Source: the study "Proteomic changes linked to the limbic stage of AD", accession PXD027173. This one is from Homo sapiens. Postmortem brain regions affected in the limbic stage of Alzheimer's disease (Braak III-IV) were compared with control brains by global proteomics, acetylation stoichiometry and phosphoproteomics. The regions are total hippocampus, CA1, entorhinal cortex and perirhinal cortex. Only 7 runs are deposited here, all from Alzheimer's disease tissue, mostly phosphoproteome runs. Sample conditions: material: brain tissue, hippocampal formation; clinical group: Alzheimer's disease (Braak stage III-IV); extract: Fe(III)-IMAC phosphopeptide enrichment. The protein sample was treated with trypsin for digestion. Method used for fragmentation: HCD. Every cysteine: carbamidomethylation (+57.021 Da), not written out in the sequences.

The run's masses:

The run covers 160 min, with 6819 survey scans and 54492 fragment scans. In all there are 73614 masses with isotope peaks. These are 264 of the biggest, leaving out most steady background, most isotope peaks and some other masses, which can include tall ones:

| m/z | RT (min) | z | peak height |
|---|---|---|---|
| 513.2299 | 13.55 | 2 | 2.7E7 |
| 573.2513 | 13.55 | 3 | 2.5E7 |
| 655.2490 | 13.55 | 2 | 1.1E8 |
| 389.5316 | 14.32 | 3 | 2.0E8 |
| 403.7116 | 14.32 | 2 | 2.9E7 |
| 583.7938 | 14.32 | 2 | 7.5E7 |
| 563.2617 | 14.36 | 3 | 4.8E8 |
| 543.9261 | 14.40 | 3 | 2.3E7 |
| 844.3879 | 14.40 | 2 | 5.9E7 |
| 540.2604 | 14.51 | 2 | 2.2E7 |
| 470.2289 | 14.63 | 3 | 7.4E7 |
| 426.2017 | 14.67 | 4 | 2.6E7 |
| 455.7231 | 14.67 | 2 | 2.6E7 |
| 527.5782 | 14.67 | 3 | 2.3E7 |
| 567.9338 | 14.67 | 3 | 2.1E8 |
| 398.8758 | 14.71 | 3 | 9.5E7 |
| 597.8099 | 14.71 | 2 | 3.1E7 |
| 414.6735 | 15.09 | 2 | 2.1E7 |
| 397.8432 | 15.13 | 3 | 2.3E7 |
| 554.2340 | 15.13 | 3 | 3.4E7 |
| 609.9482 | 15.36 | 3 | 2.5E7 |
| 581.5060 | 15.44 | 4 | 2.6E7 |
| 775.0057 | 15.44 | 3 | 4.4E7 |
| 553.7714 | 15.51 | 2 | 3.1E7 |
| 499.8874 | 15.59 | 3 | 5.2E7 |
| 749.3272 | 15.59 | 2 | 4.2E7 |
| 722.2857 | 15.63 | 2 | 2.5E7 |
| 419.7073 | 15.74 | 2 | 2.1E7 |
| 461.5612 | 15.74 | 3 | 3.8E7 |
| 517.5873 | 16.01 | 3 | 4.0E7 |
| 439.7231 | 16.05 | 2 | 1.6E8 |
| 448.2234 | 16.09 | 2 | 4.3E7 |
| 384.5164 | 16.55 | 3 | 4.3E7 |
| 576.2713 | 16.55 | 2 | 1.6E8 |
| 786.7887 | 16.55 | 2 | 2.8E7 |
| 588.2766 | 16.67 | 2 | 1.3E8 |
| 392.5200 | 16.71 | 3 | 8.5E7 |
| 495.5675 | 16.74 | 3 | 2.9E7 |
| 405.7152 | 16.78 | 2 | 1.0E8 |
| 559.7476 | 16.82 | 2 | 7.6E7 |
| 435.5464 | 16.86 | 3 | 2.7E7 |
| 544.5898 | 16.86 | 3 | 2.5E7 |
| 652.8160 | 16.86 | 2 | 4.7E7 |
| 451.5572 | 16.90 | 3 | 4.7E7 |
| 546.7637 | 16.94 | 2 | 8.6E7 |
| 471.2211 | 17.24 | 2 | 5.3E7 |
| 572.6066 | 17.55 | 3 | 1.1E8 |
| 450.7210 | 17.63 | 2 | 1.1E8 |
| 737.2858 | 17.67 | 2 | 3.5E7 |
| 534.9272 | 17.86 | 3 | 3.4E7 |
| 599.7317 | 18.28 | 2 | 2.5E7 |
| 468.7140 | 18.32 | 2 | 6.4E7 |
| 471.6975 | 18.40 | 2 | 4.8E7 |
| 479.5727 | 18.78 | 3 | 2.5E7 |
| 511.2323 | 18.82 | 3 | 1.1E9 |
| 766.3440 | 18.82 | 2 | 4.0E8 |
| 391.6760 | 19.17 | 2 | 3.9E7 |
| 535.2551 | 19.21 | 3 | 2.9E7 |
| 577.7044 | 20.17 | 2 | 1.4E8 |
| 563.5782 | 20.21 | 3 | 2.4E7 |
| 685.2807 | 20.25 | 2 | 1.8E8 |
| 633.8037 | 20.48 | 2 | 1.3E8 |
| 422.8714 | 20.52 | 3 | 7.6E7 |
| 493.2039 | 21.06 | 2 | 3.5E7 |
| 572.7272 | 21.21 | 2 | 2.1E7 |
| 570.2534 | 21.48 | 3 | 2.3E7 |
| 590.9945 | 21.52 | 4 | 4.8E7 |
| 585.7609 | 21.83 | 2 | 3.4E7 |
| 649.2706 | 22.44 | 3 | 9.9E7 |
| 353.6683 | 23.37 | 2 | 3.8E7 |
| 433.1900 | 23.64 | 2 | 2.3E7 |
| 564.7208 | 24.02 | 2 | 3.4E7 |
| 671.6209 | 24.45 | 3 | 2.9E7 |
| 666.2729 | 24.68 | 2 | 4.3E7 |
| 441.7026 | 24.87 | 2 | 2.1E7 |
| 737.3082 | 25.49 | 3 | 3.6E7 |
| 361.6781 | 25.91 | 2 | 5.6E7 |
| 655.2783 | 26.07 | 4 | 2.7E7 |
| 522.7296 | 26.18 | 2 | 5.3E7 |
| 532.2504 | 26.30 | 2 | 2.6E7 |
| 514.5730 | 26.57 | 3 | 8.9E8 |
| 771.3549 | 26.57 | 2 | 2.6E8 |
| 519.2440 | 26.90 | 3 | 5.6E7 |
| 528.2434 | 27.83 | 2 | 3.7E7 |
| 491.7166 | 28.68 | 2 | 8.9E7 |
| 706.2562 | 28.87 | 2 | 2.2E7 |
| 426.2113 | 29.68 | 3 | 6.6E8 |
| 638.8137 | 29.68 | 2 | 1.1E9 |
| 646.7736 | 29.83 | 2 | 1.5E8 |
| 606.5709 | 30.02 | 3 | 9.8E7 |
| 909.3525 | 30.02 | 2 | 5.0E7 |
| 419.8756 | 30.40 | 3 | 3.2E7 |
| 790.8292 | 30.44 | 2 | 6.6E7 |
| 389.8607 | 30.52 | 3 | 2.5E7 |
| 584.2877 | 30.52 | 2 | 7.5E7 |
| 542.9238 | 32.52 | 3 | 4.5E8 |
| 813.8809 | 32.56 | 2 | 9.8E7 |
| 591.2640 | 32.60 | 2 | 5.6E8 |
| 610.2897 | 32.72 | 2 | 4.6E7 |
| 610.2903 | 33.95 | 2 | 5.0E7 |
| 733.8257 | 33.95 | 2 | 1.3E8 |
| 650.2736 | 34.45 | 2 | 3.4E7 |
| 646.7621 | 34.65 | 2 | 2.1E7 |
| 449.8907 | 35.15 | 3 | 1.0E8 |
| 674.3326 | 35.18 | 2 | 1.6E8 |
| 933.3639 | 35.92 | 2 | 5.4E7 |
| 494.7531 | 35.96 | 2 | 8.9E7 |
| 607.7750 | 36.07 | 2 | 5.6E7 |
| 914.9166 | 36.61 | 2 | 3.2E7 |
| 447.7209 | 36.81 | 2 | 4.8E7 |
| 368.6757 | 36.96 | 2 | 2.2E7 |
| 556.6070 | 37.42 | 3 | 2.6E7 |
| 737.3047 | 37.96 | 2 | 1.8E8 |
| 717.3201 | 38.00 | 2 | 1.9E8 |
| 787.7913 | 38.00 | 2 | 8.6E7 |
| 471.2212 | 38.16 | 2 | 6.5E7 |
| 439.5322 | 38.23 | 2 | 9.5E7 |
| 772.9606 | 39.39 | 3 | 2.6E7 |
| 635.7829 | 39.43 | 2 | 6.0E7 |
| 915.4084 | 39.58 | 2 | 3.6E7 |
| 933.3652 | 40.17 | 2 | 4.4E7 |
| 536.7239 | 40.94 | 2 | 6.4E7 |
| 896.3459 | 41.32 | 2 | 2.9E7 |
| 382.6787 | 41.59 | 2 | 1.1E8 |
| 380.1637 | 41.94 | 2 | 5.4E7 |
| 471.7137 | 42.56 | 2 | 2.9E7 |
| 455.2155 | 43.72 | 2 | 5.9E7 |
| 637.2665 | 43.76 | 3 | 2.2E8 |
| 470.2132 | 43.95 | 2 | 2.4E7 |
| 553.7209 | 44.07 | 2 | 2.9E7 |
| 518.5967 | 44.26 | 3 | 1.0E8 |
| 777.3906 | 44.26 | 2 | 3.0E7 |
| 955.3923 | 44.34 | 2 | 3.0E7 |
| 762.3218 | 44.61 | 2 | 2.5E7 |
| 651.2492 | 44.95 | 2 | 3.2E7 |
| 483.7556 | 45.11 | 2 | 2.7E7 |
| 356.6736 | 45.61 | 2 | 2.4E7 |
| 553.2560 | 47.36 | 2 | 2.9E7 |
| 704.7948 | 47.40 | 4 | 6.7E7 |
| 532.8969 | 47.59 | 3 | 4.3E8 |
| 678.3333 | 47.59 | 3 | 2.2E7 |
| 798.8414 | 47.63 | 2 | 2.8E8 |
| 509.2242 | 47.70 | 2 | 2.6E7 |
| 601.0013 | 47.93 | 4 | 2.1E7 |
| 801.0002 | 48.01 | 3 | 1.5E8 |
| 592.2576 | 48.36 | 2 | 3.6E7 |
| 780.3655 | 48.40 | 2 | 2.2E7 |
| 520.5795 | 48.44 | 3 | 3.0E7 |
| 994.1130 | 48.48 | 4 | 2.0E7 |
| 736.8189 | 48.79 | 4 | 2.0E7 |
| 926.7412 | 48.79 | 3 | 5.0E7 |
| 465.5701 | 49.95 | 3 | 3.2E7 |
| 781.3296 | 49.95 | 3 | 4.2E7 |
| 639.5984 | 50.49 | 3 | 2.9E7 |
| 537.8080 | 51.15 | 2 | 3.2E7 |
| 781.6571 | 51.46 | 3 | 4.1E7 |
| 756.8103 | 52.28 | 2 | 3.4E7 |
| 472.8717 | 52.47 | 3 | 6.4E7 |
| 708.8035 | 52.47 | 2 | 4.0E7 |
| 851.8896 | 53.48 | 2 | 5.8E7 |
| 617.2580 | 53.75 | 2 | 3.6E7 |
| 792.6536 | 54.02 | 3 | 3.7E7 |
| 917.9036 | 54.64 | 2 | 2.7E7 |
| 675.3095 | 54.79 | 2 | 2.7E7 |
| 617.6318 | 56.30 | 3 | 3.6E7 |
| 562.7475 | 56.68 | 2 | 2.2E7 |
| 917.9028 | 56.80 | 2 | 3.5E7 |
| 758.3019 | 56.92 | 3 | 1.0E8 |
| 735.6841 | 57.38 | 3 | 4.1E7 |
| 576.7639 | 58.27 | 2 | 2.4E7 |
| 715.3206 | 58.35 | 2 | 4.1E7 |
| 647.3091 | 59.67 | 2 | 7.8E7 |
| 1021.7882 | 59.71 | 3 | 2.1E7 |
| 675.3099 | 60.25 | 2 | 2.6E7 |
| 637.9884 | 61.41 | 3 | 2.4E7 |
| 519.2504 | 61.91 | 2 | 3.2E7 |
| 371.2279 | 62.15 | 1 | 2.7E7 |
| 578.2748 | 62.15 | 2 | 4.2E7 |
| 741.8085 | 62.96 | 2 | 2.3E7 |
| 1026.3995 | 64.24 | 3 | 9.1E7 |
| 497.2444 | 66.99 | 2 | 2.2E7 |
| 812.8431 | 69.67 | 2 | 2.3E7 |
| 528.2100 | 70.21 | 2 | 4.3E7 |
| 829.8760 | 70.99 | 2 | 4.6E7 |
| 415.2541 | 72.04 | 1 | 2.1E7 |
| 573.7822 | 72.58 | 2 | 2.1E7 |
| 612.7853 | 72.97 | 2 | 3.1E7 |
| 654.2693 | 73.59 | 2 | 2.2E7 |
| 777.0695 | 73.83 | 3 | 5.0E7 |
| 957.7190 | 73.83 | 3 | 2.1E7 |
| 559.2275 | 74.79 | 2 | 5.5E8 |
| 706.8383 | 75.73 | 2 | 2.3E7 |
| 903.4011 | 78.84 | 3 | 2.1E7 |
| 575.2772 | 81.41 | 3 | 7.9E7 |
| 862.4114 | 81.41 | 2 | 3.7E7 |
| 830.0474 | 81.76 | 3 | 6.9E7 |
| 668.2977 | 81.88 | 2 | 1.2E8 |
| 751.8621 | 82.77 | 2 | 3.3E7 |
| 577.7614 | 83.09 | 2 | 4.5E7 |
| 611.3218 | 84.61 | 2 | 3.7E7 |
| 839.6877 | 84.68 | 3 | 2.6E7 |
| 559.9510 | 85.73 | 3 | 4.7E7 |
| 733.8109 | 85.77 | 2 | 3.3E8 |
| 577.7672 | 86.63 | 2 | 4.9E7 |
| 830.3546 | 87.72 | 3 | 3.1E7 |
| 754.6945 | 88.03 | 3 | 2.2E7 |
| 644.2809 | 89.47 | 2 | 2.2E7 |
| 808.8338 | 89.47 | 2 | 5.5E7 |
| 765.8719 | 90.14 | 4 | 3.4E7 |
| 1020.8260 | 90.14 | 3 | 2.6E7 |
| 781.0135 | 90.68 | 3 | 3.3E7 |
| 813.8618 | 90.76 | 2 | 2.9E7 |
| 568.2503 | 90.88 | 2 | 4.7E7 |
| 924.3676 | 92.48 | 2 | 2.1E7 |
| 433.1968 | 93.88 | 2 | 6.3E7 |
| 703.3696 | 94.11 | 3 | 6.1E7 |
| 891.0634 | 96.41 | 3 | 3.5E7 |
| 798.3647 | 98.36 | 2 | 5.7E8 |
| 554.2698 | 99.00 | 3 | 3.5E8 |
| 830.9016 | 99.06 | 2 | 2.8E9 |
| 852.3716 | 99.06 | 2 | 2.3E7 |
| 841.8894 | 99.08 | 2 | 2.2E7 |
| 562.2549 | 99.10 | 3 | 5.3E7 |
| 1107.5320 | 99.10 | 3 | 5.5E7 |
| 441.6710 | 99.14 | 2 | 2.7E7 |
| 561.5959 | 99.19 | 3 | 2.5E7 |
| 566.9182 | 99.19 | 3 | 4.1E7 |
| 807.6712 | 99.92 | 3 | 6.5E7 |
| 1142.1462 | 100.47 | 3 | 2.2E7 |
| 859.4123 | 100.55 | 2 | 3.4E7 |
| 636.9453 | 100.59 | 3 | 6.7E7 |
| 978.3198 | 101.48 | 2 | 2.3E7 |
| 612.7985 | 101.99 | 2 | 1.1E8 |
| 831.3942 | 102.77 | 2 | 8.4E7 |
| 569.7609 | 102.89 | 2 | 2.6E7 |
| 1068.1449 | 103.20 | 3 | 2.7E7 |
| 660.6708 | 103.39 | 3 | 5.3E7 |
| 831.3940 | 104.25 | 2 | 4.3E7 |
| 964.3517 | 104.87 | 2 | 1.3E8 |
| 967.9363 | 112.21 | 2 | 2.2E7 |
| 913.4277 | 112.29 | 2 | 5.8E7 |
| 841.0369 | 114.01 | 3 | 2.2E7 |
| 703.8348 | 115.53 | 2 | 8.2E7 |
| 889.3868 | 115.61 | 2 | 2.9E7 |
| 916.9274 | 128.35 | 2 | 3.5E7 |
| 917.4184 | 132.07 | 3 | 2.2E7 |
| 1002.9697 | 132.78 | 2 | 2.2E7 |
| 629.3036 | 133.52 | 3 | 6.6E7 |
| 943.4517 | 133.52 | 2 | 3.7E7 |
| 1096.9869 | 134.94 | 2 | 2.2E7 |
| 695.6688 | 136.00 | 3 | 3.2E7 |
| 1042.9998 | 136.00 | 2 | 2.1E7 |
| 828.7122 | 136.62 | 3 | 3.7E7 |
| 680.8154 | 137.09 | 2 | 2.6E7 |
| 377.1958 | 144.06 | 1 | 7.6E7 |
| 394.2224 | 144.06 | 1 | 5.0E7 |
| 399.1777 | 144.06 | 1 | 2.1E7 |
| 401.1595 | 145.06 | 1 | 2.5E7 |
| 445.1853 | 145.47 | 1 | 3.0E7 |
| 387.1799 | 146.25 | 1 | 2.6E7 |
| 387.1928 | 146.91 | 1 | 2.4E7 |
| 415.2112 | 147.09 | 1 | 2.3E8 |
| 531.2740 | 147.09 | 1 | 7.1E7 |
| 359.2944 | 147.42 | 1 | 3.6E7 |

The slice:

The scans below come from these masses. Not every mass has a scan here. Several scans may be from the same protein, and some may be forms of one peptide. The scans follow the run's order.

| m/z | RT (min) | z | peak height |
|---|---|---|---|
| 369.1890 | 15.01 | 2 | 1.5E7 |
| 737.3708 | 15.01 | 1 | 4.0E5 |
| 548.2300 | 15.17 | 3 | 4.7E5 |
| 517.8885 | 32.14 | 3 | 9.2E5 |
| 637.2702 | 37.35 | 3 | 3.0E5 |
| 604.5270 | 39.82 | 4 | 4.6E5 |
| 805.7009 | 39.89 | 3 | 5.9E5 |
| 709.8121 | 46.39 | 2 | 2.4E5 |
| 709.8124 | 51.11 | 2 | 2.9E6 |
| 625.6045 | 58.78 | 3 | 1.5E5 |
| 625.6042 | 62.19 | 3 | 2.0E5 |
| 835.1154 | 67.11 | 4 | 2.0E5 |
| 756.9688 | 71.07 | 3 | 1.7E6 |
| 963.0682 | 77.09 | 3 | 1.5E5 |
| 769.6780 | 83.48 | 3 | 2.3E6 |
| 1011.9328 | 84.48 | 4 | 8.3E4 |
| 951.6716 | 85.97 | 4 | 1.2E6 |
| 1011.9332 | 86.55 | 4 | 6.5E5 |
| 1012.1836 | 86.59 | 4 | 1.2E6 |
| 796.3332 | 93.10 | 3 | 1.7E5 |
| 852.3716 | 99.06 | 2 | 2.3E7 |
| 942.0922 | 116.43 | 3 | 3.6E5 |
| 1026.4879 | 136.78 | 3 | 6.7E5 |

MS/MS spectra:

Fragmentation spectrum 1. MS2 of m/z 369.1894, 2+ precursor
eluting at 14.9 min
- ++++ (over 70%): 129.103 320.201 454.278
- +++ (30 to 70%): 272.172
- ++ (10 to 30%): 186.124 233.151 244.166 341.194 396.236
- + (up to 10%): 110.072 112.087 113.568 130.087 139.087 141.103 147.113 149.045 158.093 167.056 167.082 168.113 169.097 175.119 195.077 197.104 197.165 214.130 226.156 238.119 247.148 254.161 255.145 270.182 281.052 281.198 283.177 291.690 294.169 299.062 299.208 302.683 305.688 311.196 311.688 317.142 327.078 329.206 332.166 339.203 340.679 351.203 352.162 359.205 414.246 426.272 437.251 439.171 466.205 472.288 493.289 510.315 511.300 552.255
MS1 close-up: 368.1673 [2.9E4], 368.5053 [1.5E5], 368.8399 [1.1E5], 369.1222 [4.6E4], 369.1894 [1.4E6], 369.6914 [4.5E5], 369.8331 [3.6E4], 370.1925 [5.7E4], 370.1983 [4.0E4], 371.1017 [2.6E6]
Likeliest peptide: SHGPSPR
Est. probability: 85%
Peaks accounted for: y1 = 175.119; y2 = 272.172; y3 = 359.205; b5 = 466.205; y1-NH3 = 158.093; y2-H2O = 254.161; y2-NH3 = 255.145; y3-H2O = 341.194; a2 = 197.104; imm(H) = 110.072; imm(R-NH3) = 112.087

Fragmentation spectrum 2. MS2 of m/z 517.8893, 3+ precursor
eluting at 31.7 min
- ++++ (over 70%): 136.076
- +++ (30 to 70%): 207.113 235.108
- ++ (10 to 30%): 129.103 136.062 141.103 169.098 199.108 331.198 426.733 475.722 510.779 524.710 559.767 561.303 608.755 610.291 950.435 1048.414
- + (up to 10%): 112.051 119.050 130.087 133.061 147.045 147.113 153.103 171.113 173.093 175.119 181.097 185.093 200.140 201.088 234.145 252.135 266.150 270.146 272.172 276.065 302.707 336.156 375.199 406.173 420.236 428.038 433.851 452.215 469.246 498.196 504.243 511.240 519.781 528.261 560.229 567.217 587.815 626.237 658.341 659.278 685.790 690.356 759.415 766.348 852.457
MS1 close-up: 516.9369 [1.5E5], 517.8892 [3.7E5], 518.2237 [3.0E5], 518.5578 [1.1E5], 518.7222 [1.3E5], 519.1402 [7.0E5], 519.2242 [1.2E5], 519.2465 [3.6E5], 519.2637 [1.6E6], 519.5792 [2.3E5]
Likeliest peptide: YATPAPSAKS[Phospho]S[Phospho]PSK
Est. probability: 90%
Other contenders: YATPAPS[Phospho]AKSS[Phospho]PSK [5%]
Peaks accounted for (top candidate): y1 = 147.113; y2 = 234.145; y3 = 331.198; y4 = 498.196; y9 = 1048.414; y9^2 = 524.710; y10^2 = 560.229; y11^2 = 608.755; y11^3 = 406.173; y12^2 = 659.278; b2 = 235.108; b3 = 336.156; b5 = 504.243; y1-H2O = 129.103; y1-NH3 = 130.087; y5-H3PO4 = 567.217; y7-H3PO4 = 766.348; y9-H3PO4 = 950.435; y9-H3PO4^2 = 475.722; y10-H3PO4^2 = 511.240; y11-H3PO4^2 = 559.767; y12-H3PO4^2 = 610.291; y13-H2O^2 = 685.790; a2 = 207.113; internal PA-CO = 141.103; internal PA = 169.098; internal TP-CO = 171.113; internal AT = 173.093; internal TP-H2O = 181.097; internal PS = 185.093; internal TP = 199.108; internal AK = 200.140; internal ATP-H2O = 252.135; internal PAP = 266.150; internal ATP = 270.146; imm(Y) = 136.076

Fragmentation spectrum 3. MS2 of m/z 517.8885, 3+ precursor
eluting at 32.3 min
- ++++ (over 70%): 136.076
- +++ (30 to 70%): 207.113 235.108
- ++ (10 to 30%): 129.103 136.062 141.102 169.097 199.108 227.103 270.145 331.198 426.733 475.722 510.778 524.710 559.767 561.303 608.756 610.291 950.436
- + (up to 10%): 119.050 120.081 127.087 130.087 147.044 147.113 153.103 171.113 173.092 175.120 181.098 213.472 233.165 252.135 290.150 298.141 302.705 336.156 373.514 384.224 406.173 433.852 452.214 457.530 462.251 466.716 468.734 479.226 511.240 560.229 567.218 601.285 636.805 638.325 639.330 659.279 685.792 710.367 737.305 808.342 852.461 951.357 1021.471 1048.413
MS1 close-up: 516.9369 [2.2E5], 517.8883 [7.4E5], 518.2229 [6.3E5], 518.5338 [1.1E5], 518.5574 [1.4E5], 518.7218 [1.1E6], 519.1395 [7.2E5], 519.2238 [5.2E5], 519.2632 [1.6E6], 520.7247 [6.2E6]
The same precursor as scan 2. Recurring here: that scan's y1, y3, y9, y9^2, y10^2, y11^2, y11^3 and y12^2.
Likeliest peptide: YATPAPSAKS[Phospho]S[Phospho]PSK
Est. probability: 85%
Other contenders: YATPAPS[Phospho]AKSS[Phospho]PSK [10%]
Peaks accounted for (top candidate): y1 = 147.113; y3 = 331.198; y8 = 951.357; y9 = 1048.413; y9^2 = 524.710; y10^2 = 560.229; y11^2 = 608.756; y11^3 = 406.173; y12^2 = 659.279; b2 = 235.108; b3 = 336.156; y1-H2O = 129.103; y1-NH3 = 130.087; y5-H3PO4 = 567.218; y9-H3PO4 = 950.436; y9-H3PO4^2 = 475.722; y10-H3PO4 = 1021.471; y10-H3PO4^2 = 511.240; y11-H3PO4^2 = 559.767; y12-H3PO4^2 = 610.291; y13-H2O^2 = 685.792; a2 = 207.113; internal PA-CO = 141.102; internal PA = 169.097; internal TP-CO = 171.113; internal AT = 173.092; internal TP-H2O = 181.098; internal TP = 199.108; internal ATP-H2O = 252.135; internal ATP = 270.145; internal PSAK = 384.224; imm(Y) = 136.076

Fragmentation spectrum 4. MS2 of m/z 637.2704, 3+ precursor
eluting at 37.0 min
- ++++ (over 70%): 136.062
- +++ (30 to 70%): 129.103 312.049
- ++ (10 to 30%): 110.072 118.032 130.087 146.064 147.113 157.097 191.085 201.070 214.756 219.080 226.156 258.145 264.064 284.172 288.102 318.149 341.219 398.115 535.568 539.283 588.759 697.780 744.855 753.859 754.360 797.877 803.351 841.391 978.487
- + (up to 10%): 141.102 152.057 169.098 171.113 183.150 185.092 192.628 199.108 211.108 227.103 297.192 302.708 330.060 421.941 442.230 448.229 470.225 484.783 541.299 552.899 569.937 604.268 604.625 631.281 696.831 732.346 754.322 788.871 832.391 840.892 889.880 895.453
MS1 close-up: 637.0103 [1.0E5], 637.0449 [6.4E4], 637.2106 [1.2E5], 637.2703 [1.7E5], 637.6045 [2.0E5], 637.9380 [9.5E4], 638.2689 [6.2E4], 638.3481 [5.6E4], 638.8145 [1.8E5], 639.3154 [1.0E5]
Likeliest peptide: MSSPLASSHNS[Phospho]QTSMHK
Est. probability: 25%
Other contenders: MSSPLASSHNSQTS[Phospho]MHK [20%]; MSSPLASS[Phospho]HNSQTSMHK [15%]; MSSPLAS[Phospho]SHNSQTSMHK [15%]
Peaks accounted for (top candidate): y1 = 147.113; y2 = 284.172; y12^2 = 697.780; y13^2 = 754.322; y14^3 = 535.568; y16^2 = 889.880; b2 = 219.080; y1-H2O = 129.103; y1-NH3 = 130.087; y14-H3PO4^2 = 753.859; y16-H3PO4^2 = 840.892; b2-H2O = 201.070; b3-H2O = 288.102; a2 = 191.085; imm(H) = 110.072; y14-H3PO4^2 isotope = 754.360; y16-H3PO4^2 isotope = 841.391

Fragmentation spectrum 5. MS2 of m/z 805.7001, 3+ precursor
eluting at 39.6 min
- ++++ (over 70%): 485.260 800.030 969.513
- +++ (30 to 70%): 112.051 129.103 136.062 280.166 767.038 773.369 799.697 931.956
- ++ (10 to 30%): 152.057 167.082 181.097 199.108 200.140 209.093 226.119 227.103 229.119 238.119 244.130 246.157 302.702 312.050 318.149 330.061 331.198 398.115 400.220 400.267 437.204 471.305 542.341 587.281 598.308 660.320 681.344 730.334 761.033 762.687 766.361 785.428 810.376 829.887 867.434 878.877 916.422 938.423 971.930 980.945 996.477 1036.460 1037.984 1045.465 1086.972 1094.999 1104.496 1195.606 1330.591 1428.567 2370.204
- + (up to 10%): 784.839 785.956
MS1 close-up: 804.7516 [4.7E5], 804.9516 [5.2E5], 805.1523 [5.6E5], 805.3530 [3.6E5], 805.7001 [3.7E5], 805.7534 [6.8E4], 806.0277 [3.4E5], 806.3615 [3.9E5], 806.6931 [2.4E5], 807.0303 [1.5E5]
Likeliest peptide: EPVEETDRPS[Phospho]PEPSNEAAKPR
Est. probability: 99%
Peaks accounted for: y3 = 400.267; y4 = 471.305; y5 = 542.341; y7 = 785.428; y9 = 969.513; y9^2 = 485.260; y11 = 1195.606; y11^2 = 598.308; y13^2 = 730.334; y16^2 = 916.422; y17^2 = 980.945; y18^2 = 1045.465; y19^2 = 1094.999; y20^3 = 762.687; b2 = 227.103; y13-H3PO4^2 = 681.344; y16-H3PO4^2 = 867.434; y17-H3PO4^2 = 931.956; y17-H2O^2 = 971.930; y18-H3PO4^2 = 996.477; b2-H2O = 209.093; b4-H2O = 437.204; b8-H2O = 938.423; b9-NH3 = 1036.460; b12-H2O = 1428.567; a2 = 199.108; prec-H2O^3 = 799.697; prec-NH3^3 = 800.030; internal AK = 200.140; internal VE = 229.119; internal EAAK = 400.220

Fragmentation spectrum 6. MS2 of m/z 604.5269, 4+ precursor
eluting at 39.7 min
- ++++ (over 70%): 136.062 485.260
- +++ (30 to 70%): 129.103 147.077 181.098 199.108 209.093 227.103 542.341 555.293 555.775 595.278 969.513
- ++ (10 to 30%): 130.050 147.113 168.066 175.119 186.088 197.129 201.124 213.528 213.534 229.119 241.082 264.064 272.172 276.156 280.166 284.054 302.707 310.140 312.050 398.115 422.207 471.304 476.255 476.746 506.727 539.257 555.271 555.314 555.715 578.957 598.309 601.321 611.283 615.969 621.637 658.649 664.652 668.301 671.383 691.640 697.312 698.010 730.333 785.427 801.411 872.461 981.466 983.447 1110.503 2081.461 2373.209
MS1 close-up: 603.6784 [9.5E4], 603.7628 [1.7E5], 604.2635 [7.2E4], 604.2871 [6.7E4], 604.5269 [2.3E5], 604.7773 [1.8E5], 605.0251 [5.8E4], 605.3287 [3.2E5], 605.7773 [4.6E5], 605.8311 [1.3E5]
Same neutral mass as scan 5, in a different charge state and at about the same time. Shared peaks include scan 5's b2, y4, y5, y7, y9, y9^2, y11^2 and y13^2.
Likeliest peptide: EPVEETDRPS[Phospho]PEPSNEAAKPR
Est. probability: 95%
Peaks accounted for: y1 = 175.119; y2 = 272.172; y4 = 471.304; y5 = 542.341; y6 = 671.383; y7 = 785.427; y8 = 872.461; y9 = 969.513; y9^2 = 485.260; y11^2 = 598.309; y13^2 = 730.333; y14^3 = 539.257; y16^3 = 611.283; y18^3 = 697.312; b2 = 227.103; y9-H2O^2 = 476.255; y9-NH3^2 = 476.746; b2-H2O = 209.093; a2 = 199.108

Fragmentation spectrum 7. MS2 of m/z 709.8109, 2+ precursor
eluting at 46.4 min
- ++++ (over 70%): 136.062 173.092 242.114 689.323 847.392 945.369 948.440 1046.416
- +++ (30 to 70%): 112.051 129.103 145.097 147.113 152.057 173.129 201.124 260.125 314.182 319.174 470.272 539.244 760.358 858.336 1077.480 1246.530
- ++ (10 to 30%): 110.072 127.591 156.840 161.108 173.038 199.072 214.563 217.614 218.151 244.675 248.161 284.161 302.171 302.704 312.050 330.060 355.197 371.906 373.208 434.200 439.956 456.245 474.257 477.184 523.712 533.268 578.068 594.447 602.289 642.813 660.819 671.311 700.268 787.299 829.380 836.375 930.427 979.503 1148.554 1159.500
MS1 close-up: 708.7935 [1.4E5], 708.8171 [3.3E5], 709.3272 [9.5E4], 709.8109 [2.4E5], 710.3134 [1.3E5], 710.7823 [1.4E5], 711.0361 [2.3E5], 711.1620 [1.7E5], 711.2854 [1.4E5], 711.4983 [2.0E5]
Likeliest peptide: TASLTSASS[Phospho]VDGSR
Est. probability: 98%
Peaks accounted for: y3 = 319.174; y4 = 434.200; y5 = 533.268; y6 = 700.268; y7 = 787.299; y8 = 858.336; y9 = 945.369; y10 = 1046.416; y10^2 = 523.712; y11 = 1159.500; y12 = 1246.530; b2 = 173.092; b3 = 260.125; b4 = 373.208; b5 = 474.257; y6-H3PO4 = 602.289; y7-H3PO4 = 689.323; y8-H3PO4 = 760.358; y9-H3PO4 = 847.392; y10-H3PO4 = 948.440; y12-H3PO4 = 1148.554; b3-H2O = 242.114; b4-H2O = 355.197; b5-H2O = 456.245; a2 = 145.097; prec-H3PO4^2 = 660.819; internal SL-CO = 173.129; internal SL = 201.124; internal SLT-H2O = 284.161; internal SLT = 302.171

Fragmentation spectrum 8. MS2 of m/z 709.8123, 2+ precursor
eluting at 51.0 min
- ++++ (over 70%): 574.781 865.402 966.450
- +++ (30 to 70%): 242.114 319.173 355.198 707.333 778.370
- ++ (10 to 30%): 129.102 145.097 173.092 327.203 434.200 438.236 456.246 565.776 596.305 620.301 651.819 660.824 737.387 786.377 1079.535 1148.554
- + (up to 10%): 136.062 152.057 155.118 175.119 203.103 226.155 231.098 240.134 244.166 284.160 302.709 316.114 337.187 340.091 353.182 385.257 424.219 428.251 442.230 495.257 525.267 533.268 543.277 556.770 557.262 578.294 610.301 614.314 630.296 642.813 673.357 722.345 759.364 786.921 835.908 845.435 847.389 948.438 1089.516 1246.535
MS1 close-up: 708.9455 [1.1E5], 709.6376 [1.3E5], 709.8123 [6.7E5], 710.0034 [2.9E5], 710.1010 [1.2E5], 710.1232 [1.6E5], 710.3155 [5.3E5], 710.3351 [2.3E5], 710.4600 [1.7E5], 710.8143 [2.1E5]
Same precursor as scan 7, but 5 min later. A modification may sit on another residue here, which would move the fragments between the two sites. Recurring here: scan 7's b2, y3, y4, y5 and y12.
Likeliest peptide: TAS[Phospho]LTSASSVDGSR
Est. probability: 99%
Peaks accounted for: y1 = 175.119; y3 = 319.173; y4 = 434.200; y5 = 533.268; y6 = 620.301; y7 = 707.333; y8 = 778.370; y9 = 865.402; y10 = 966.450; y11 = 1079.535; y12 = 1246.535; b2 = 173.092; b3 = 340.091; y9-H2O = 847.389; y10-H2O = 948.438; y12-H3PO4 = 1148.554; y12-H3PO4^2 = 574.781; y13-H3PO4^2 = 610.301; b3-H3PO4 = 242.114; b4-H3PO4 = 355.198; b5-H3PO4 = 456.246; b6-H3PO4 = 543.277; b7-H3PO4 = 614.314; a2 = 145.097; prec-H3PO4^2 = 660.824

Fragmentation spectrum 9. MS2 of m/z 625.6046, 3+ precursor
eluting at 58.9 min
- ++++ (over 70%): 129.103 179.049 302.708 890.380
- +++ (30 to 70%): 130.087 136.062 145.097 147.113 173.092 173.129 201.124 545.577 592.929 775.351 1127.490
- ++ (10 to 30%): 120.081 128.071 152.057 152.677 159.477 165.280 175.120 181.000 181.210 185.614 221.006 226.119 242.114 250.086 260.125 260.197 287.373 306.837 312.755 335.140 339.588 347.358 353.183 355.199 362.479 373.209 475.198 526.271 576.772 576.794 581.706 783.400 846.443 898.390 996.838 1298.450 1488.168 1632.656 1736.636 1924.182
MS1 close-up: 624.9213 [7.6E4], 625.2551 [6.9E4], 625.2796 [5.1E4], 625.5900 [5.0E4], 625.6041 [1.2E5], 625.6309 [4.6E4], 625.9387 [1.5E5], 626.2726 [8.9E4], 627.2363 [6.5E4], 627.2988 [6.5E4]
Likeliest peptide: TASLTSAS[Phospho]SVDGSRPQAC
Est. probability: 40%
Other contenders: TASLTSASS[Phospho]VDGSRPQAC [30%]; TASLTS[Phospho]ASSVDGSRPQAC [15%]
Peaks accounted for (top candidate): y1 = 179.049; y2 = 250.086; y4 = 475.198; y7 = 775.351; y8 = 890.380; b2 = 173.092; b3 = 260.125; b4 = 373.209; b3-H2O = 242.114; b4-H2O = 355.199; a2 = 145.097

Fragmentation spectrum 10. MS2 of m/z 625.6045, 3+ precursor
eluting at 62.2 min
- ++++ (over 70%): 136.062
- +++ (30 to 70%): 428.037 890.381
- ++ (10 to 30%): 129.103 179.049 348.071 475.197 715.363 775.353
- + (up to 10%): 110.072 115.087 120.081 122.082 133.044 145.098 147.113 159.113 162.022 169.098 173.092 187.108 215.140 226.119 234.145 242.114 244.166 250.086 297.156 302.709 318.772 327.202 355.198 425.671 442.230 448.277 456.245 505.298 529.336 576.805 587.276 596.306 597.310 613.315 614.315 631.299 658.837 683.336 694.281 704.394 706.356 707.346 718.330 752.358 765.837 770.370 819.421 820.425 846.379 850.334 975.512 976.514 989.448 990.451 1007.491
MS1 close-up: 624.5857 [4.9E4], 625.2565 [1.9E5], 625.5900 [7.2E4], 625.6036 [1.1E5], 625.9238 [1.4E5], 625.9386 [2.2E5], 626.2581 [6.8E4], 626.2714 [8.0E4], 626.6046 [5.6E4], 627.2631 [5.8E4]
Against scan 8, this peptide measures about 456.18 Da heavier. The peaks in common include that scan's b2. Shifted by that mass: that scan's y1 to 631.299 (y5 here), y3 to 775.353 (y7 here), y4 to 890.381 (y8 here), y5 to 989.448 (y9 here).
Likeliest peptide: TAS[Phospho]LTSASSVDGSRPQAC
Est. probability: 55%
Other contenders: TASLT[Phospho]SASSVDGSRPQAC [20%]; TASLTS[Phospho]ASSVDGSRPQAC [20%]
Peaks accounted for (top candidate): y1 = 179.049; y2 = 250.086; y4 = 475.197; y5 = 631.299; y6 = 718.330; y7 = 775.353; y8 = 890.381; y9 = 989.448; b2 = 173.092; b3-H3PO4 = 242.114; b4-H3PO4 = 355.198; b5-H3PO4 = 456.245; b7-H3PO4 = 614.315; b7-H2O = 694.281; a2 = 145.098; internal PQA = 297.156; imm(C(cam)) = 133.044; y9 isotope = 990.451

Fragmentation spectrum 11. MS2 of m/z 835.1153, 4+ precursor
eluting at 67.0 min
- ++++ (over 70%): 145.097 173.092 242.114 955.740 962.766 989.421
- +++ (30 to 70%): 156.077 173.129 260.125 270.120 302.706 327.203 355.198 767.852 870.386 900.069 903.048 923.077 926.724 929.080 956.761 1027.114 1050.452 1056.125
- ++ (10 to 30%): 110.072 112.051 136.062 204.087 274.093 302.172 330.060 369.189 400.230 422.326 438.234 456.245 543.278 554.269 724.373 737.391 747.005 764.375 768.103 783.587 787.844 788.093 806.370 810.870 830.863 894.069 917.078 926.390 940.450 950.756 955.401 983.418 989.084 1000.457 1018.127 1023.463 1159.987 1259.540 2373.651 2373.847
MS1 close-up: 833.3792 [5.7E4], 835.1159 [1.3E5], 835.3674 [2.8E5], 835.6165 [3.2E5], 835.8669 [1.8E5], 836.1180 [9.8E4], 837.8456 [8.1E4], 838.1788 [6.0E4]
Likeliest peptide: TASLTSASS[Phospho]VDGSRPQACTHSESSEGLGQVNH
Est. probability: 25%
Other contenders: TASLTSAS[Phospho]SVDGSRPQACTHSESSEGLGQVNH [15%]; TASLTSASSVDGS[Phospho]RPQACTHSESSEGLGQVNH [15%]; TASLTSASSVDGSRPQACTHS[Phospho]ESSEGLGQVNH [10%]
Peaks accounted for (top candidate): y1 = 156.077; y2 = 270.120; y3 = 369.189; y5 = 554.269; y7 = 724.373; y9 = 940.450; y26^3 = 926.390; y27^3 = 955.401; y28^3 = 989.084; b2 = 173.092; b3 = 260.125; b3-H2O = 242.114; b4-H2O = 355.198; b5-H2O = 456.245; b6-H2O = 543.278; b16-H3PO4^2 = 764.375; a2 = 145.097; prec-NH3^4 = 830.863; internal SLT = 302.172; imm(H) = 110.072; y26^3 isotope = 926.724; y27^3 isotope = 955.740; y28^3 isotope = 989.421

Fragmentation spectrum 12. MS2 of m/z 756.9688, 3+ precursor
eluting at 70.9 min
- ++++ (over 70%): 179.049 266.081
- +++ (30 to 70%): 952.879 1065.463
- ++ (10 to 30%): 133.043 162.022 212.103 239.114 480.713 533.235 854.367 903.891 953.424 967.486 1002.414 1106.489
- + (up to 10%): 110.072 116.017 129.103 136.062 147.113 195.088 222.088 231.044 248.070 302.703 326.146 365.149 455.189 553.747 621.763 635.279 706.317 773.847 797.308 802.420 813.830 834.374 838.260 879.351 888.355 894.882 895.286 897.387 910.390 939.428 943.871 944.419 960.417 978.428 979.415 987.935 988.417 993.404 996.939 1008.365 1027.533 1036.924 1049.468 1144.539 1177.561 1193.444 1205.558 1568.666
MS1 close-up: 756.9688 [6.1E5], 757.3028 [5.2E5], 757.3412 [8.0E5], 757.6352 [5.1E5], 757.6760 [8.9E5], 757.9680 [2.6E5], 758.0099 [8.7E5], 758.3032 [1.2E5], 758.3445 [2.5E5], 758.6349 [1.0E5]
Likeliest peptide: THSES[Phospho]SEGLGQVNHTMEVSC
Est. probability: 65%
Other contenders: THSESS[Phospho]EGLGQVNHTMEVSC [35%]
Peaks accounted for (top candidate): y1 = 179.049; y2 = 266.081; y3 = 365.149; b2 = 239.114; b3 = 326.146; b4 = 455.189; b7 = 838.260; b8 = 895.286; b9 = 1008.365; b11 = 1193.444; b16^2 = 888.355; b17^2 = 952.879; b18^2 = 1002.414; y2-H2O = 248.070; b8-H3PO4 = 797.308; b9-H3PO4 = 910.390; b15-H3PO4^2 = 773.847; b15-H2O^2 = 813.830; b16-H2O^2 = 879.351; b17-H3PO4^2 = 903.891; b17-H2O^2 = 943.871; b18-H3PO4^2 = 953.424; b18-H2O^2 = 993.404; b19-H3PO4^2 = 996.939; b19-H2O^2 = 1036.924; imm(H) = 110.072; imm(C(cam)) = 133.043

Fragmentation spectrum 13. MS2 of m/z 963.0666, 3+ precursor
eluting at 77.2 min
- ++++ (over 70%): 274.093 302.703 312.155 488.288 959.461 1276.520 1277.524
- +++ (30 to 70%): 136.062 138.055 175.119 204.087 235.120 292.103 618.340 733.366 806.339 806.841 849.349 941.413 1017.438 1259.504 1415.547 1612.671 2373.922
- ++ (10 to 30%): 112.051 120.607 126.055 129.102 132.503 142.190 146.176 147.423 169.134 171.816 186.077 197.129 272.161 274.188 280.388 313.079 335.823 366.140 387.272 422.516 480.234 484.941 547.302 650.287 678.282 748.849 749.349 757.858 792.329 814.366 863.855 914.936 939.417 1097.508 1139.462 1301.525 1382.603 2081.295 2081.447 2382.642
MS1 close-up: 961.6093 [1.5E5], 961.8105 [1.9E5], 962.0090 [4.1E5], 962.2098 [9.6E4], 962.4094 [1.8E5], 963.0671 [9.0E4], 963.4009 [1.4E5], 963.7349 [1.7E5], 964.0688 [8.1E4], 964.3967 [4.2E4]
Likeliest peptide: HPGDEAANGPASGDPVDSSS[Phospho]PEDACIVR
Est. probability: 60%
Other contenders: HPGDEAANGPASGDPVDS[Phospho]SSPEDACIVR [20%]; HPGDEAANGPASGDPVDSS[Phospho]SPEDACIVR [20%]
Peaks accounted for (top candidate): y1 = 175.119; y2 = 274.188; y3 = 387.272; y4 = 547.302; y5 = 618.340; y6 = 733.366; y8 = 959.461; y8^2 = 480.234; y12 = 1415.547; y14^2 = 806.339; y15^2 = 863.855; b2 = 235.120; b4^2 = 204.087; b7 = 678.282; b8 = 792.329; b9 = 849.349; b11 = 1017.438; b14 = 1276.520; b14-NH3 = 1259.504; a7 = 650.287; internal DPV = 312.155; y14^2 isotope = 806.841; b14 isotope = 1277.524

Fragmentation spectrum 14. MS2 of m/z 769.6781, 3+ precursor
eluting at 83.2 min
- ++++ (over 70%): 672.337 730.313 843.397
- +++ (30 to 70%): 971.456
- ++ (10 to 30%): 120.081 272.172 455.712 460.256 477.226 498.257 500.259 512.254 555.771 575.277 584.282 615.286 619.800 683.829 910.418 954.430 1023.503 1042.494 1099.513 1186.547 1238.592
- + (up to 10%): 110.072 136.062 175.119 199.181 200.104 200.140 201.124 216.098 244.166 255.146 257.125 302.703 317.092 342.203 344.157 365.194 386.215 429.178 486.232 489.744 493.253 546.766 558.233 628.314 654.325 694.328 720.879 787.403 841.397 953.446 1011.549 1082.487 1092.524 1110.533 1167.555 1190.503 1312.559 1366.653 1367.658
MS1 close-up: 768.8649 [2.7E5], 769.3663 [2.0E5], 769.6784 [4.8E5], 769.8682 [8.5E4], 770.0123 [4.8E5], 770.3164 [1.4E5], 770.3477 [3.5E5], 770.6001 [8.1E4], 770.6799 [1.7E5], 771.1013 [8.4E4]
Likeliest peptide: NLHQSNFS[Phospho]LSGAQIDDNNPR
Est. probability: 98%
Peaks accounted for: y1 = 175.119; y2 = 272.172; y3 = 386.215; y4 = 500.259; y5 = 615.286; y6 = 730.313; y7 = 843.397; y8 = 971.456; y8^2 = 486.232; y9 = 1042.494; y10 = 1099.513; y11 = 1186.547; b3 = 365.194; b4 = 493.253; b6 = 694.328; b7 = 841.397; y2-NH3 = 255.146; y8-H2O = 953.446; y8-NH3 = 954.430; y8-H2O^2 = 477.226; y10-NH3 = 1082.487; b8-H3PO4 = 910.418; b8-H3PO4^2 = 455.712; b9-H3PO4 = 1023.503; b9-H3PO4^2 = 512.254; b10-H3PO4 = 1110.533; b10-H2O = 1190.503; b10-H3PO4^2 = 555.771; b11-H3PO4 = 1167.555; b11-H3PO4^2 = 584.282; b12-H3PO4 = 1238.592; b12-H3PO4^2 = 619.800; b13-H3PO4 = 1366.653; b13-H3PO4^2 = 683.829; a2 = 200.140; internal AQ = 200.104; internal LS = 201.124; internal QS = 216.098; internal GAQ = 257.125; internal SGAQ = 344.157; imm(H) = 110.072; imm(F) = 120.081; b13-H3PO4 isotope = 1367.658

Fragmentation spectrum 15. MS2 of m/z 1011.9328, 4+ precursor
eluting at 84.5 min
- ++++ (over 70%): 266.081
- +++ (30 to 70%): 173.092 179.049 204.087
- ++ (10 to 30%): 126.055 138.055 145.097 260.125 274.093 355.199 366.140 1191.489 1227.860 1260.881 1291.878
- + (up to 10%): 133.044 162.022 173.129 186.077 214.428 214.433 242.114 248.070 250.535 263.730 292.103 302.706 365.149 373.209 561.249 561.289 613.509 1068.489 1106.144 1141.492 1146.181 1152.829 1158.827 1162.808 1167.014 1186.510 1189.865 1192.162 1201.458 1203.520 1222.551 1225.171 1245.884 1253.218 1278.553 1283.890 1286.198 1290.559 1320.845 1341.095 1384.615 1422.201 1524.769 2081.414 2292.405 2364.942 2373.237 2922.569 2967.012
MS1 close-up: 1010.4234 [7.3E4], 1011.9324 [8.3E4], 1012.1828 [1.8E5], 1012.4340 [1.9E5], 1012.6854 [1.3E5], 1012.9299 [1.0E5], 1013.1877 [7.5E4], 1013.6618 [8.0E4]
Likeliest peptide: TASLTSASS[Phospho]VDGSRPQACTHSESSEGLGQVNHTMEVSC
Est. probability: 10%
Other contenders: TASLTSAS[Phospho]SVDGSRPQACTHSESSEGLGQVNHTMEVSC [10%]; TASLTSASSVDGSRPQACTHS[Phospho]ESSEGLGQVNHTMEVSC [5%]; TASLTSASSVDGSRPQACTHSESS[Phospho]EGLGQVNHTMEVSC [5%]
Peaks accounted for (top candidate): y1 = 179.049; y2 = 266.081; y3 = 365.149; b2 = 173.092; b3 = 260.125; b4 = 373.209; b6 = 561.289; y2-H2O = 248.070; y10-H2O = 1186.510; b3-H2O = 242.114; b4-H2O = 355.199; a2 = 145.097; imm(C(cam)) = 133.044

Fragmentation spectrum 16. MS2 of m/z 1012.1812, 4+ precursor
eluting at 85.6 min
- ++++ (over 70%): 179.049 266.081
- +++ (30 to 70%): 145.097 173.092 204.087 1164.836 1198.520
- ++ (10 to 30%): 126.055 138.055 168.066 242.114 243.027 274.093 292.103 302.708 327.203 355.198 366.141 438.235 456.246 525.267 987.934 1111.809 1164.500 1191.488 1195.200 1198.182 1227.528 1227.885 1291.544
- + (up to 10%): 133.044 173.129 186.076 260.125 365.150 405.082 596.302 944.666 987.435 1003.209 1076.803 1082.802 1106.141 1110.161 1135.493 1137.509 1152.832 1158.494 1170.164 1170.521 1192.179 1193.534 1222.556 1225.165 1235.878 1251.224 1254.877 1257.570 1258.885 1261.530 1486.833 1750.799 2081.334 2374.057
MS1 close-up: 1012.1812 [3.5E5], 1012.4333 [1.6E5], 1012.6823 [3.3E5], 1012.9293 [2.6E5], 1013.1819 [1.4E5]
Likeliest peptide: TASLTSAS[Phospho]SVDGSRPQACTHSESSEGLGQVNHTMEVSC at M+1
Est. probability: 15%
Other contenders: TASLTSASS[Phospho]VDGSRPQACTHSESSEGLGQVNHTMEVSC at M+1 [10%]; TASLTSASSVDGS[Phospho]RPQACTHSESSEGLGQVNHTMEVSC at M+1 [5%]; TASLTSASSVDGSRPQACTHS[Phospho]ESSEGLGQVNHTMEVSC at M+1 [5%]
Peaks accounted for (top candidate): y1 = 179.049; y2 = 266.081; y3 = 365.150; y11 = 1261.530; y30^3 = 1082.802; y36^3 = 1291.544; b2 = 173.092; b3 = 260.125; b35^3 = 1227.528; b3-H2O = 242.114; b4-H2O = 355.198; b5-H2O = 456.246; a2 = 145.097; prec-H3PO4^4 = 987.435; imm(C(cam)) = 133.044

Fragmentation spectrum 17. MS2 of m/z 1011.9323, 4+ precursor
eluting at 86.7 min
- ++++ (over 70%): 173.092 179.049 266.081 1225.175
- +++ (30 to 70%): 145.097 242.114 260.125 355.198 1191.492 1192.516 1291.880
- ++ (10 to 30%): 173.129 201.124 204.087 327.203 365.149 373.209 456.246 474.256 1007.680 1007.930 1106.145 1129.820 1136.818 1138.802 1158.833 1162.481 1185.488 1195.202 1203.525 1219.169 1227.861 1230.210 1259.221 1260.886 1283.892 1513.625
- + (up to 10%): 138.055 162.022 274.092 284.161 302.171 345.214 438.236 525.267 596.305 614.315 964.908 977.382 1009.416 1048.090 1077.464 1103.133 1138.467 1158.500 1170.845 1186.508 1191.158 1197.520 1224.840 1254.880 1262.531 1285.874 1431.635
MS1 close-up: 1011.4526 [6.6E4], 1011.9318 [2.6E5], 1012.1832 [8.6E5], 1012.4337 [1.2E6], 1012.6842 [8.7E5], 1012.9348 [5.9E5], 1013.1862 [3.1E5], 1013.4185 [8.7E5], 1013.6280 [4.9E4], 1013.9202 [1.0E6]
Likeliest peptide: TASLTSASS[Phospho]VDGSRPQACTHSESSEGLGQVNHTMEVSC
Est. probability: 20%
Other contenders: TASLTSAS[Phospho]SVDGSRPQACTHSESSEGLGQVNHTMEVSC [20%]; TASLTSASSVDGS[Phospho]RPQACTHSESSEGLGQVNHTMEVSC [10%]; TASLTSASSVDGSRPQACTHS[Phospho]ESSEGLGQVNHTMEVSC [10%]
Peaks accounted for (top candidate): y1 = 179.049; y2 = 266.081; y3 = 365.149; y8 = 977.382; y13 = 1431.635; y31^3 = 1138.467; y33^3 = 1191.158; y34^3 = 1224.840; y35^3 = 1262.531; b2 = 173.092; b3 = 260.125; b4 = 373.209; b5 = 474.256; y10-H2O = 1186.508; b3-H2O = 242.114; b4-H2O = 355.198; b5-H2O = 456.246; b7-H2O = 614.315; a2 = 145.097; a4 = 345.214; prec-NH3^4 = 1007.680; internal SL-CO = 173.129; internal SL = 201.124; internal SLT-H2O = 284.161; internal SLT = 302.171; prec-NH3^4 isotope = 1007.930

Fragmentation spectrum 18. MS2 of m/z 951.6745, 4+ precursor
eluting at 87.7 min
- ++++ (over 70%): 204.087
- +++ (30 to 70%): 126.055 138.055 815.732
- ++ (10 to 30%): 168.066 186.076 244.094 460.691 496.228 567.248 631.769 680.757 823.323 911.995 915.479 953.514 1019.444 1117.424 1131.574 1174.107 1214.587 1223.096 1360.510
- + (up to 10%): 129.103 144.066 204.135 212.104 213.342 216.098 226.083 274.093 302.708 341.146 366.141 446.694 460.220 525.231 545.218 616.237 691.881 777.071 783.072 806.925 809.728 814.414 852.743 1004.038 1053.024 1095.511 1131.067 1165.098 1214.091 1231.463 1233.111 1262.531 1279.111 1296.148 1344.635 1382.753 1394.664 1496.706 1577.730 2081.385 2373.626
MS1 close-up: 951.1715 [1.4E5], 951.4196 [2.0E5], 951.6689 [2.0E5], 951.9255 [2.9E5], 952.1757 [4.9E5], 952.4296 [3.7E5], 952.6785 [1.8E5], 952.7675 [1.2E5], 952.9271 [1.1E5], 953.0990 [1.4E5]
Likeliest peptide: VTNHEDGS[Phospho]PVNEPNETT[Phospho]PLTEPEKLPLKEEDGK
Est. probability: 80%
Other contenders: VT[Phospho]NHEDGSPVNEPNETT[Phospho]PLTEPEKLPLKEEDGK [10%]
Peaks accounted for (top candidate): y2 = 204.135; y8 = 915.479; y12 = 1382.753; y12^2 = 691.881; y14^2 = 806.925; y16^2 = 911.995; y18^2 = 1053.024; y21^2 = 1223.096; y21^3 = 815.732; y23^2 = 1344.635; y1-H2O = 129.103; y17-H3PO4^2 = 953.514; y18-H3PO4^2 = 1004.038; y21-H3PO4^2 = 1174.107; y21-H2O^2 = 1214.091; y21-NH3^2 = 1214.587; y22-NH3^2 = 1279.111; internal NEP = 341.146

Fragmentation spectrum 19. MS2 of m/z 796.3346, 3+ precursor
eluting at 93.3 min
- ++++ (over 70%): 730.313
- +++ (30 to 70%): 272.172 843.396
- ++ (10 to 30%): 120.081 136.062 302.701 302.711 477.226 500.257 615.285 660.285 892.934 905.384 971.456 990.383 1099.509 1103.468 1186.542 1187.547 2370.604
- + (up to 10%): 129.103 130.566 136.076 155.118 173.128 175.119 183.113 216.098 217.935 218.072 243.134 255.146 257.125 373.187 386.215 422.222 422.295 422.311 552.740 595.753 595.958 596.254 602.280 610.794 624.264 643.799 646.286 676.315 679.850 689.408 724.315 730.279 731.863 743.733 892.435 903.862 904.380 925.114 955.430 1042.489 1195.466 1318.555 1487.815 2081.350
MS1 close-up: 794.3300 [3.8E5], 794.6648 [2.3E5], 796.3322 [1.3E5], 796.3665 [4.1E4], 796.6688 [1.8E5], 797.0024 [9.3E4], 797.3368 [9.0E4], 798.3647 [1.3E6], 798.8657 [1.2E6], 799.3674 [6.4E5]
Against scan 14, this peptide measures about 79.97 Da heavier. The peaks in common include that scan's y4, y5, y6, y7, y8, y9, y10 and y11.
Likeliest peptide: NLHQS[Phospho]NFS[Phospho]LSGAQIDDNNPR
Est. probability: 99%
Peaks accounted for: y1 = 175.119; y2 = 272.172; y3 = 386.215; y4 = 500.257; y5 = 615.285; y6 = 730.313; y7 = 843.396; y8 = 971.456; y9 = 1042.489; y10 = 1099.509; y11 = 1186.542; y2-NH3 = 255.146; y8-H2O^2 = 477.226; b6-H3PO4 = 676.315; b8-H3PO4 = 990.383; b9-H3PO4 = 1103.468; b10-H3PO4^2 = 595.753; b11-H3PO4^2 = 624.264; b12-H3PO4 = 1318.555; internal SGA = 216.098; internal GAQ = 257.125; imm(F) = 120.081; b10-H3PO4^2 isotope = 596.254; y11 isotope = 1187.547

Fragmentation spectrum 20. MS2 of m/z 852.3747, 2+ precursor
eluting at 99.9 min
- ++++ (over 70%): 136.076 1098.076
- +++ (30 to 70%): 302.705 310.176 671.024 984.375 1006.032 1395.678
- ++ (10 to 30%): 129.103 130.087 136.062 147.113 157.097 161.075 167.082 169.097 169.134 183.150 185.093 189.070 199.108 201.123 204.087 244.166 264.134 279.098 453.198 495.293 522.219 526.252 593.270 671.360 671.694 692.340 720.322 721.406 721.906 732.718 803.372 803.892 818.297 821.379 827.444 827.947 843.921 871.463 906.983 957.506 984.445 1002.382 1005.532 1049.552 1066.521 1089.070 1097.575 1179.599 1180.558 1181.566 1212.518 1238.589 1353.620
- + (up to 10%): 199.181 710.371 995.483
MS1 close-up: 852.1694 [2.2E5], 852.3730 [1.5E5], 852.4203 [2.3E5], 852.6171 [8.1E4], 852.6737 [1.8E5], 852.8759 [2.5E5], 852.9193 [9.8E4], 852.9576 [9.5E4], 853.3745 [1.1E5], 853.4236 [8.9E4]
Likeliest peptide: GMYDGPVYEVPAT[Phospho]PK
Est. probability: 99%
Peaks accounted for: y1 = 147.113; y2 = 244.166; y5 = 593.270; y6 = 692.340; y7 = 821.379; y8 = 984.445; y10 = 1180.558; b2 = 189.070; y1-H2O = 129.103; y1-NH3 = 130.087; y5-H3PO4 = 495.293; a2 = 161.075; imm(Y) = 136.076; y10 isotope = 1181.566

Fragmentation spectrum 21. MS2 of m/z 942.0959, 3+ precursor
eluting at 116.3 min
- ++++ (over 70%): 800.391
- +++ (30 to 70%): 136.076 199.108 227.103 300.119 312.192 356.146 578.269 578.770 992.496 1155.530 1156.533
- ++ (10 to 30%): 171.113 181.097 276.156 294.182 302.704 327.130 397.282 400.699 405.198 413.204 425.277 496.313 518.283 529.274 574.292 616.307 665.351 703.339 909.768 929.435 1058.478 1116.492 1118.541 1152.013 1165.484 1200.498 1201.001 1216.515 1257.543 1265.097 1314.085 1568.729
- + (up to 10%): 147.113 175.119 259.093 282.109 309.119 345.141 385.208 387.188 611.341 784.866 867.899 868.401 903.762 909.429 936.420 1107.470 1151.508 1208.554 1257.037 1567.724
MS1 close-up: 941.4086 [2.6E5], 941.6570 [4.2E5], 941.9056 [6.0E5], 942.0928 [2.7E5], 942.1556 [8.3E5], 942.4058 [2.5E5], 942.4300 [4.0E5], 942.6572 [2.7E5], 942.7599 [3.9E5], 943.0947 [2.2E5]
Likeliest peptide: unassigned

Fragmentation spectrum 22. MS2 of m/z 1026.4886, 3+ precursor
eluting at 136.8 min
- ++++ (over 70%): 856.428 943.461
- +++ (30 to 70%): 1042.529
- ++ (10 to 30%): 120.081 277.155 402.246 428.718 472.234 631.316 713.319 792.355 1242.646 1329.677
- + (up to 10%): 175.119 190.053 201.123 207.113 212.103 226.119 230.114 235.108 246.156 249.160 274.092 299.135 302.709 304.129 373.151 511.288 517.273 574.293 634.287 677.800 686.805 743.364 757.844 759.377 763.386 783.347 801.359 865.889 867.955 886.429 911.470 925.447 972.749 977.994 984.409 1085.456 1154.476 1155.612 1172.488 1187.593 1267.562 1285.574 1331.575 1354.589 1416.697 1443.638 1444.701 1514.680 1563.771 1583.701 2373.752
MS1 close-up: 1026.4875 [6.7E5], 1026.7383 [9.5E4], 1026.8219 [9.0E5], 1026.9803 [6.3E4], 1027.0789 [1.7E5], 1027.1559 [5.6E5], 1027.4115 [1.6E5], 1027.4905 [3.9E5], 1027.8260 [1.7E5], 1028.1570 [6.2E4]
Likeliest peptide: IYIDS[Phospho]PTNTSISAASFSSLVSPQGGDGVAR
Est. probability: 95%
Peaks accounted for: y1 = 175.119; y2 = 246.156; y4 = 402.246; y5 = 517.273; y6 = 574.293; y7 = 631.316; y8 = 759.377; y9 = 856.428; y9^2 = 428.718; y10 = 943.461; y10^2 = 472.234; y11 = 1042.529; y12 = 1155.612; y13 = 1242.646; y14 = 1329.677; y16 = 1563.771; b2 = 277.155; b8 = 984.409; b9 = 1085.456; b10 = 1172.488; b11 = 1285.574; b13 = 1443.638; b14 = 1514.680; y10-H2O = 925.447; b8-H3PO4 = 886.429; b10-H2O = 1154.476; b11-H3PO4 = 1187.593; b11-H2O = 1267.562; b12-H2O = 1354.589; b14-H3PO4 = 1416.697; b15-H2O = 1583.701; a2 = 249.160; internal SI = 201.123; internal SF-CO = 207.113; internal SAA-H2O = 212.103; internal PQ = 226.119; internal SAA = 230.114; internal SF = 235.108; imm(F) = 120.081

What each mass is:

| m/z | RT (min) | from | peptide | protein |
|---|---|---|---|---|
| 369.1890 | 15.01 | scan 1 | SHGPSPR | CCDC102A (or a close relative) |
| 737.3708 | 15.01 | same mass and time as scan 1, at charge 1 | SHGPSPR | CCDC102A (or a close relative) |
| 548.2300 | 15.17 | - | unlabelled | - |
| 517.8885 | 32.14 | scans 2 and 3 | YATPAPSAKS[Phospho]S[Phospho]PSK (site uncertain) | CRMP1 |
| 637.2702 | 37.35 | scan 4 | MSSPLASSHNS[Phospho]QTSMHK (only a guess) | OGFRL1, if the peptide is right |
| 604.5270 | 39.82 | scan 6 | EPVEETDRPS[Phospho]PEPSNEAAKPR | OGFRL1 |
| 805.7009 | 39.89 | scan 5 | EPVEETDRPS[Phospho]PEPSNEAAKPR | OGFRL1 |
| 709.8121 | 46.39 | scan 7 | TASLTSASS[Phospho]VDGSR | NDRG4 |
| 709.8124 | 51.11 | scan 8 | TAS[Phospho]LTSASSVDGSR | NDRG4 |
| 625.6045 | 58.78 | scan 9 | TASLTSAS[Phospho]SVDGSRPQAC (site uncertain) | NDRG4 |
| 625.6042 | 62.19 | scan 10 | TAS[Phospho]LTSASSVDGSRPQAC (site uncertain) | NDRG4 |
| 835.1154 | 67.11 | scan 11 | TASLTSASS[Phospho]VDGSRPQACTHSESSEGLGQVNH (only a guess) | NDRG4, if the peptide is right |
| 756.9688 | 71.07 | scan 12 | THSES[Phospho]SEGLGQVNHTMEVSC (site uncertain) | NDRG4 |
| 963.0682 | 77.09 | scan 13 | HPGDEAANGPASGDPVDSSS[Phospho]PEDACIVR (site uncertain) | SMPD3 |
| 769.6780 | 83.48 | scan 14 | NLHQSNFS[Phospho]LSGAQIDDNNPR | CRMP1 |
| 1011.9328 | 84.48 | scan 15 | TASLTSASS[Phospho]VDGSRPQACTHSESSEGLGQVNHTMEVSC (only a guess) | NDRG4, if the peptide is right |
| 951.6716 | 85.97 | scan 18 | VTNHEDGS[Phospho]PVNEPNETT[Phospho]PLTEPEKLPLKEEDGK (site uncertain) | NCAM2 |
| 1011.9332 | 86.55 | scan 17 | TASLTSASS[Phospho]VDGSRPQACTHSESSEGLGQVNHTMEVSC (only a guess) | NDRG4, if the peptide is right |
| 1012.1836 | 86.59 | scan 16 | TASLTSAS[Phospho]SVDGSRPQACTHSESSEGLGQVNHTMEVSC at M+1 (only a guess) | NDRG4, if the peptide is right |
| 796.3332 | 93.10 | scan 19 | NLHQS[Phospho]NFS[Phospho]LSGAQIDDNNPR | CRMP1 |
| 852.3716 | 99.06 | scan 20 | GMYDGPVYEVPAT[Phospho]PK | CRMP1 |
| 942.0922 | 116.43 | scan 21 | unlabelled | - |
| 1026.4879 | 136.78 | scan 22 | IYIDS[Phospho]PTNTSISAASFSSLVSPQGGDGVAR | SMPD3 |

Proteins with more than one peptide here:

- Scans 2, 3, 14, 19 and 20: 3 peptides of Dihydropyrimidinase-related protein 1 (CRMP1, Q14194). These scans cover residues 497-525 and 533-552 of its 572 residues.
- Scans 7, 8, 9, 10 and 12: 3 peptides of Protein NDRG4 (NDRG4, Q9ULP0). These scans cover residues 315-352 of its 352 residues. Scans 11, 15, 16 and 17 may belong here too.
- Scans 13 and 22: 2 peptides of Sphingomyelin phosphodiesterase 3 (SMPD3, Q9NY59). These scans cover residues 169-198 and 219-246 of its 655 residues.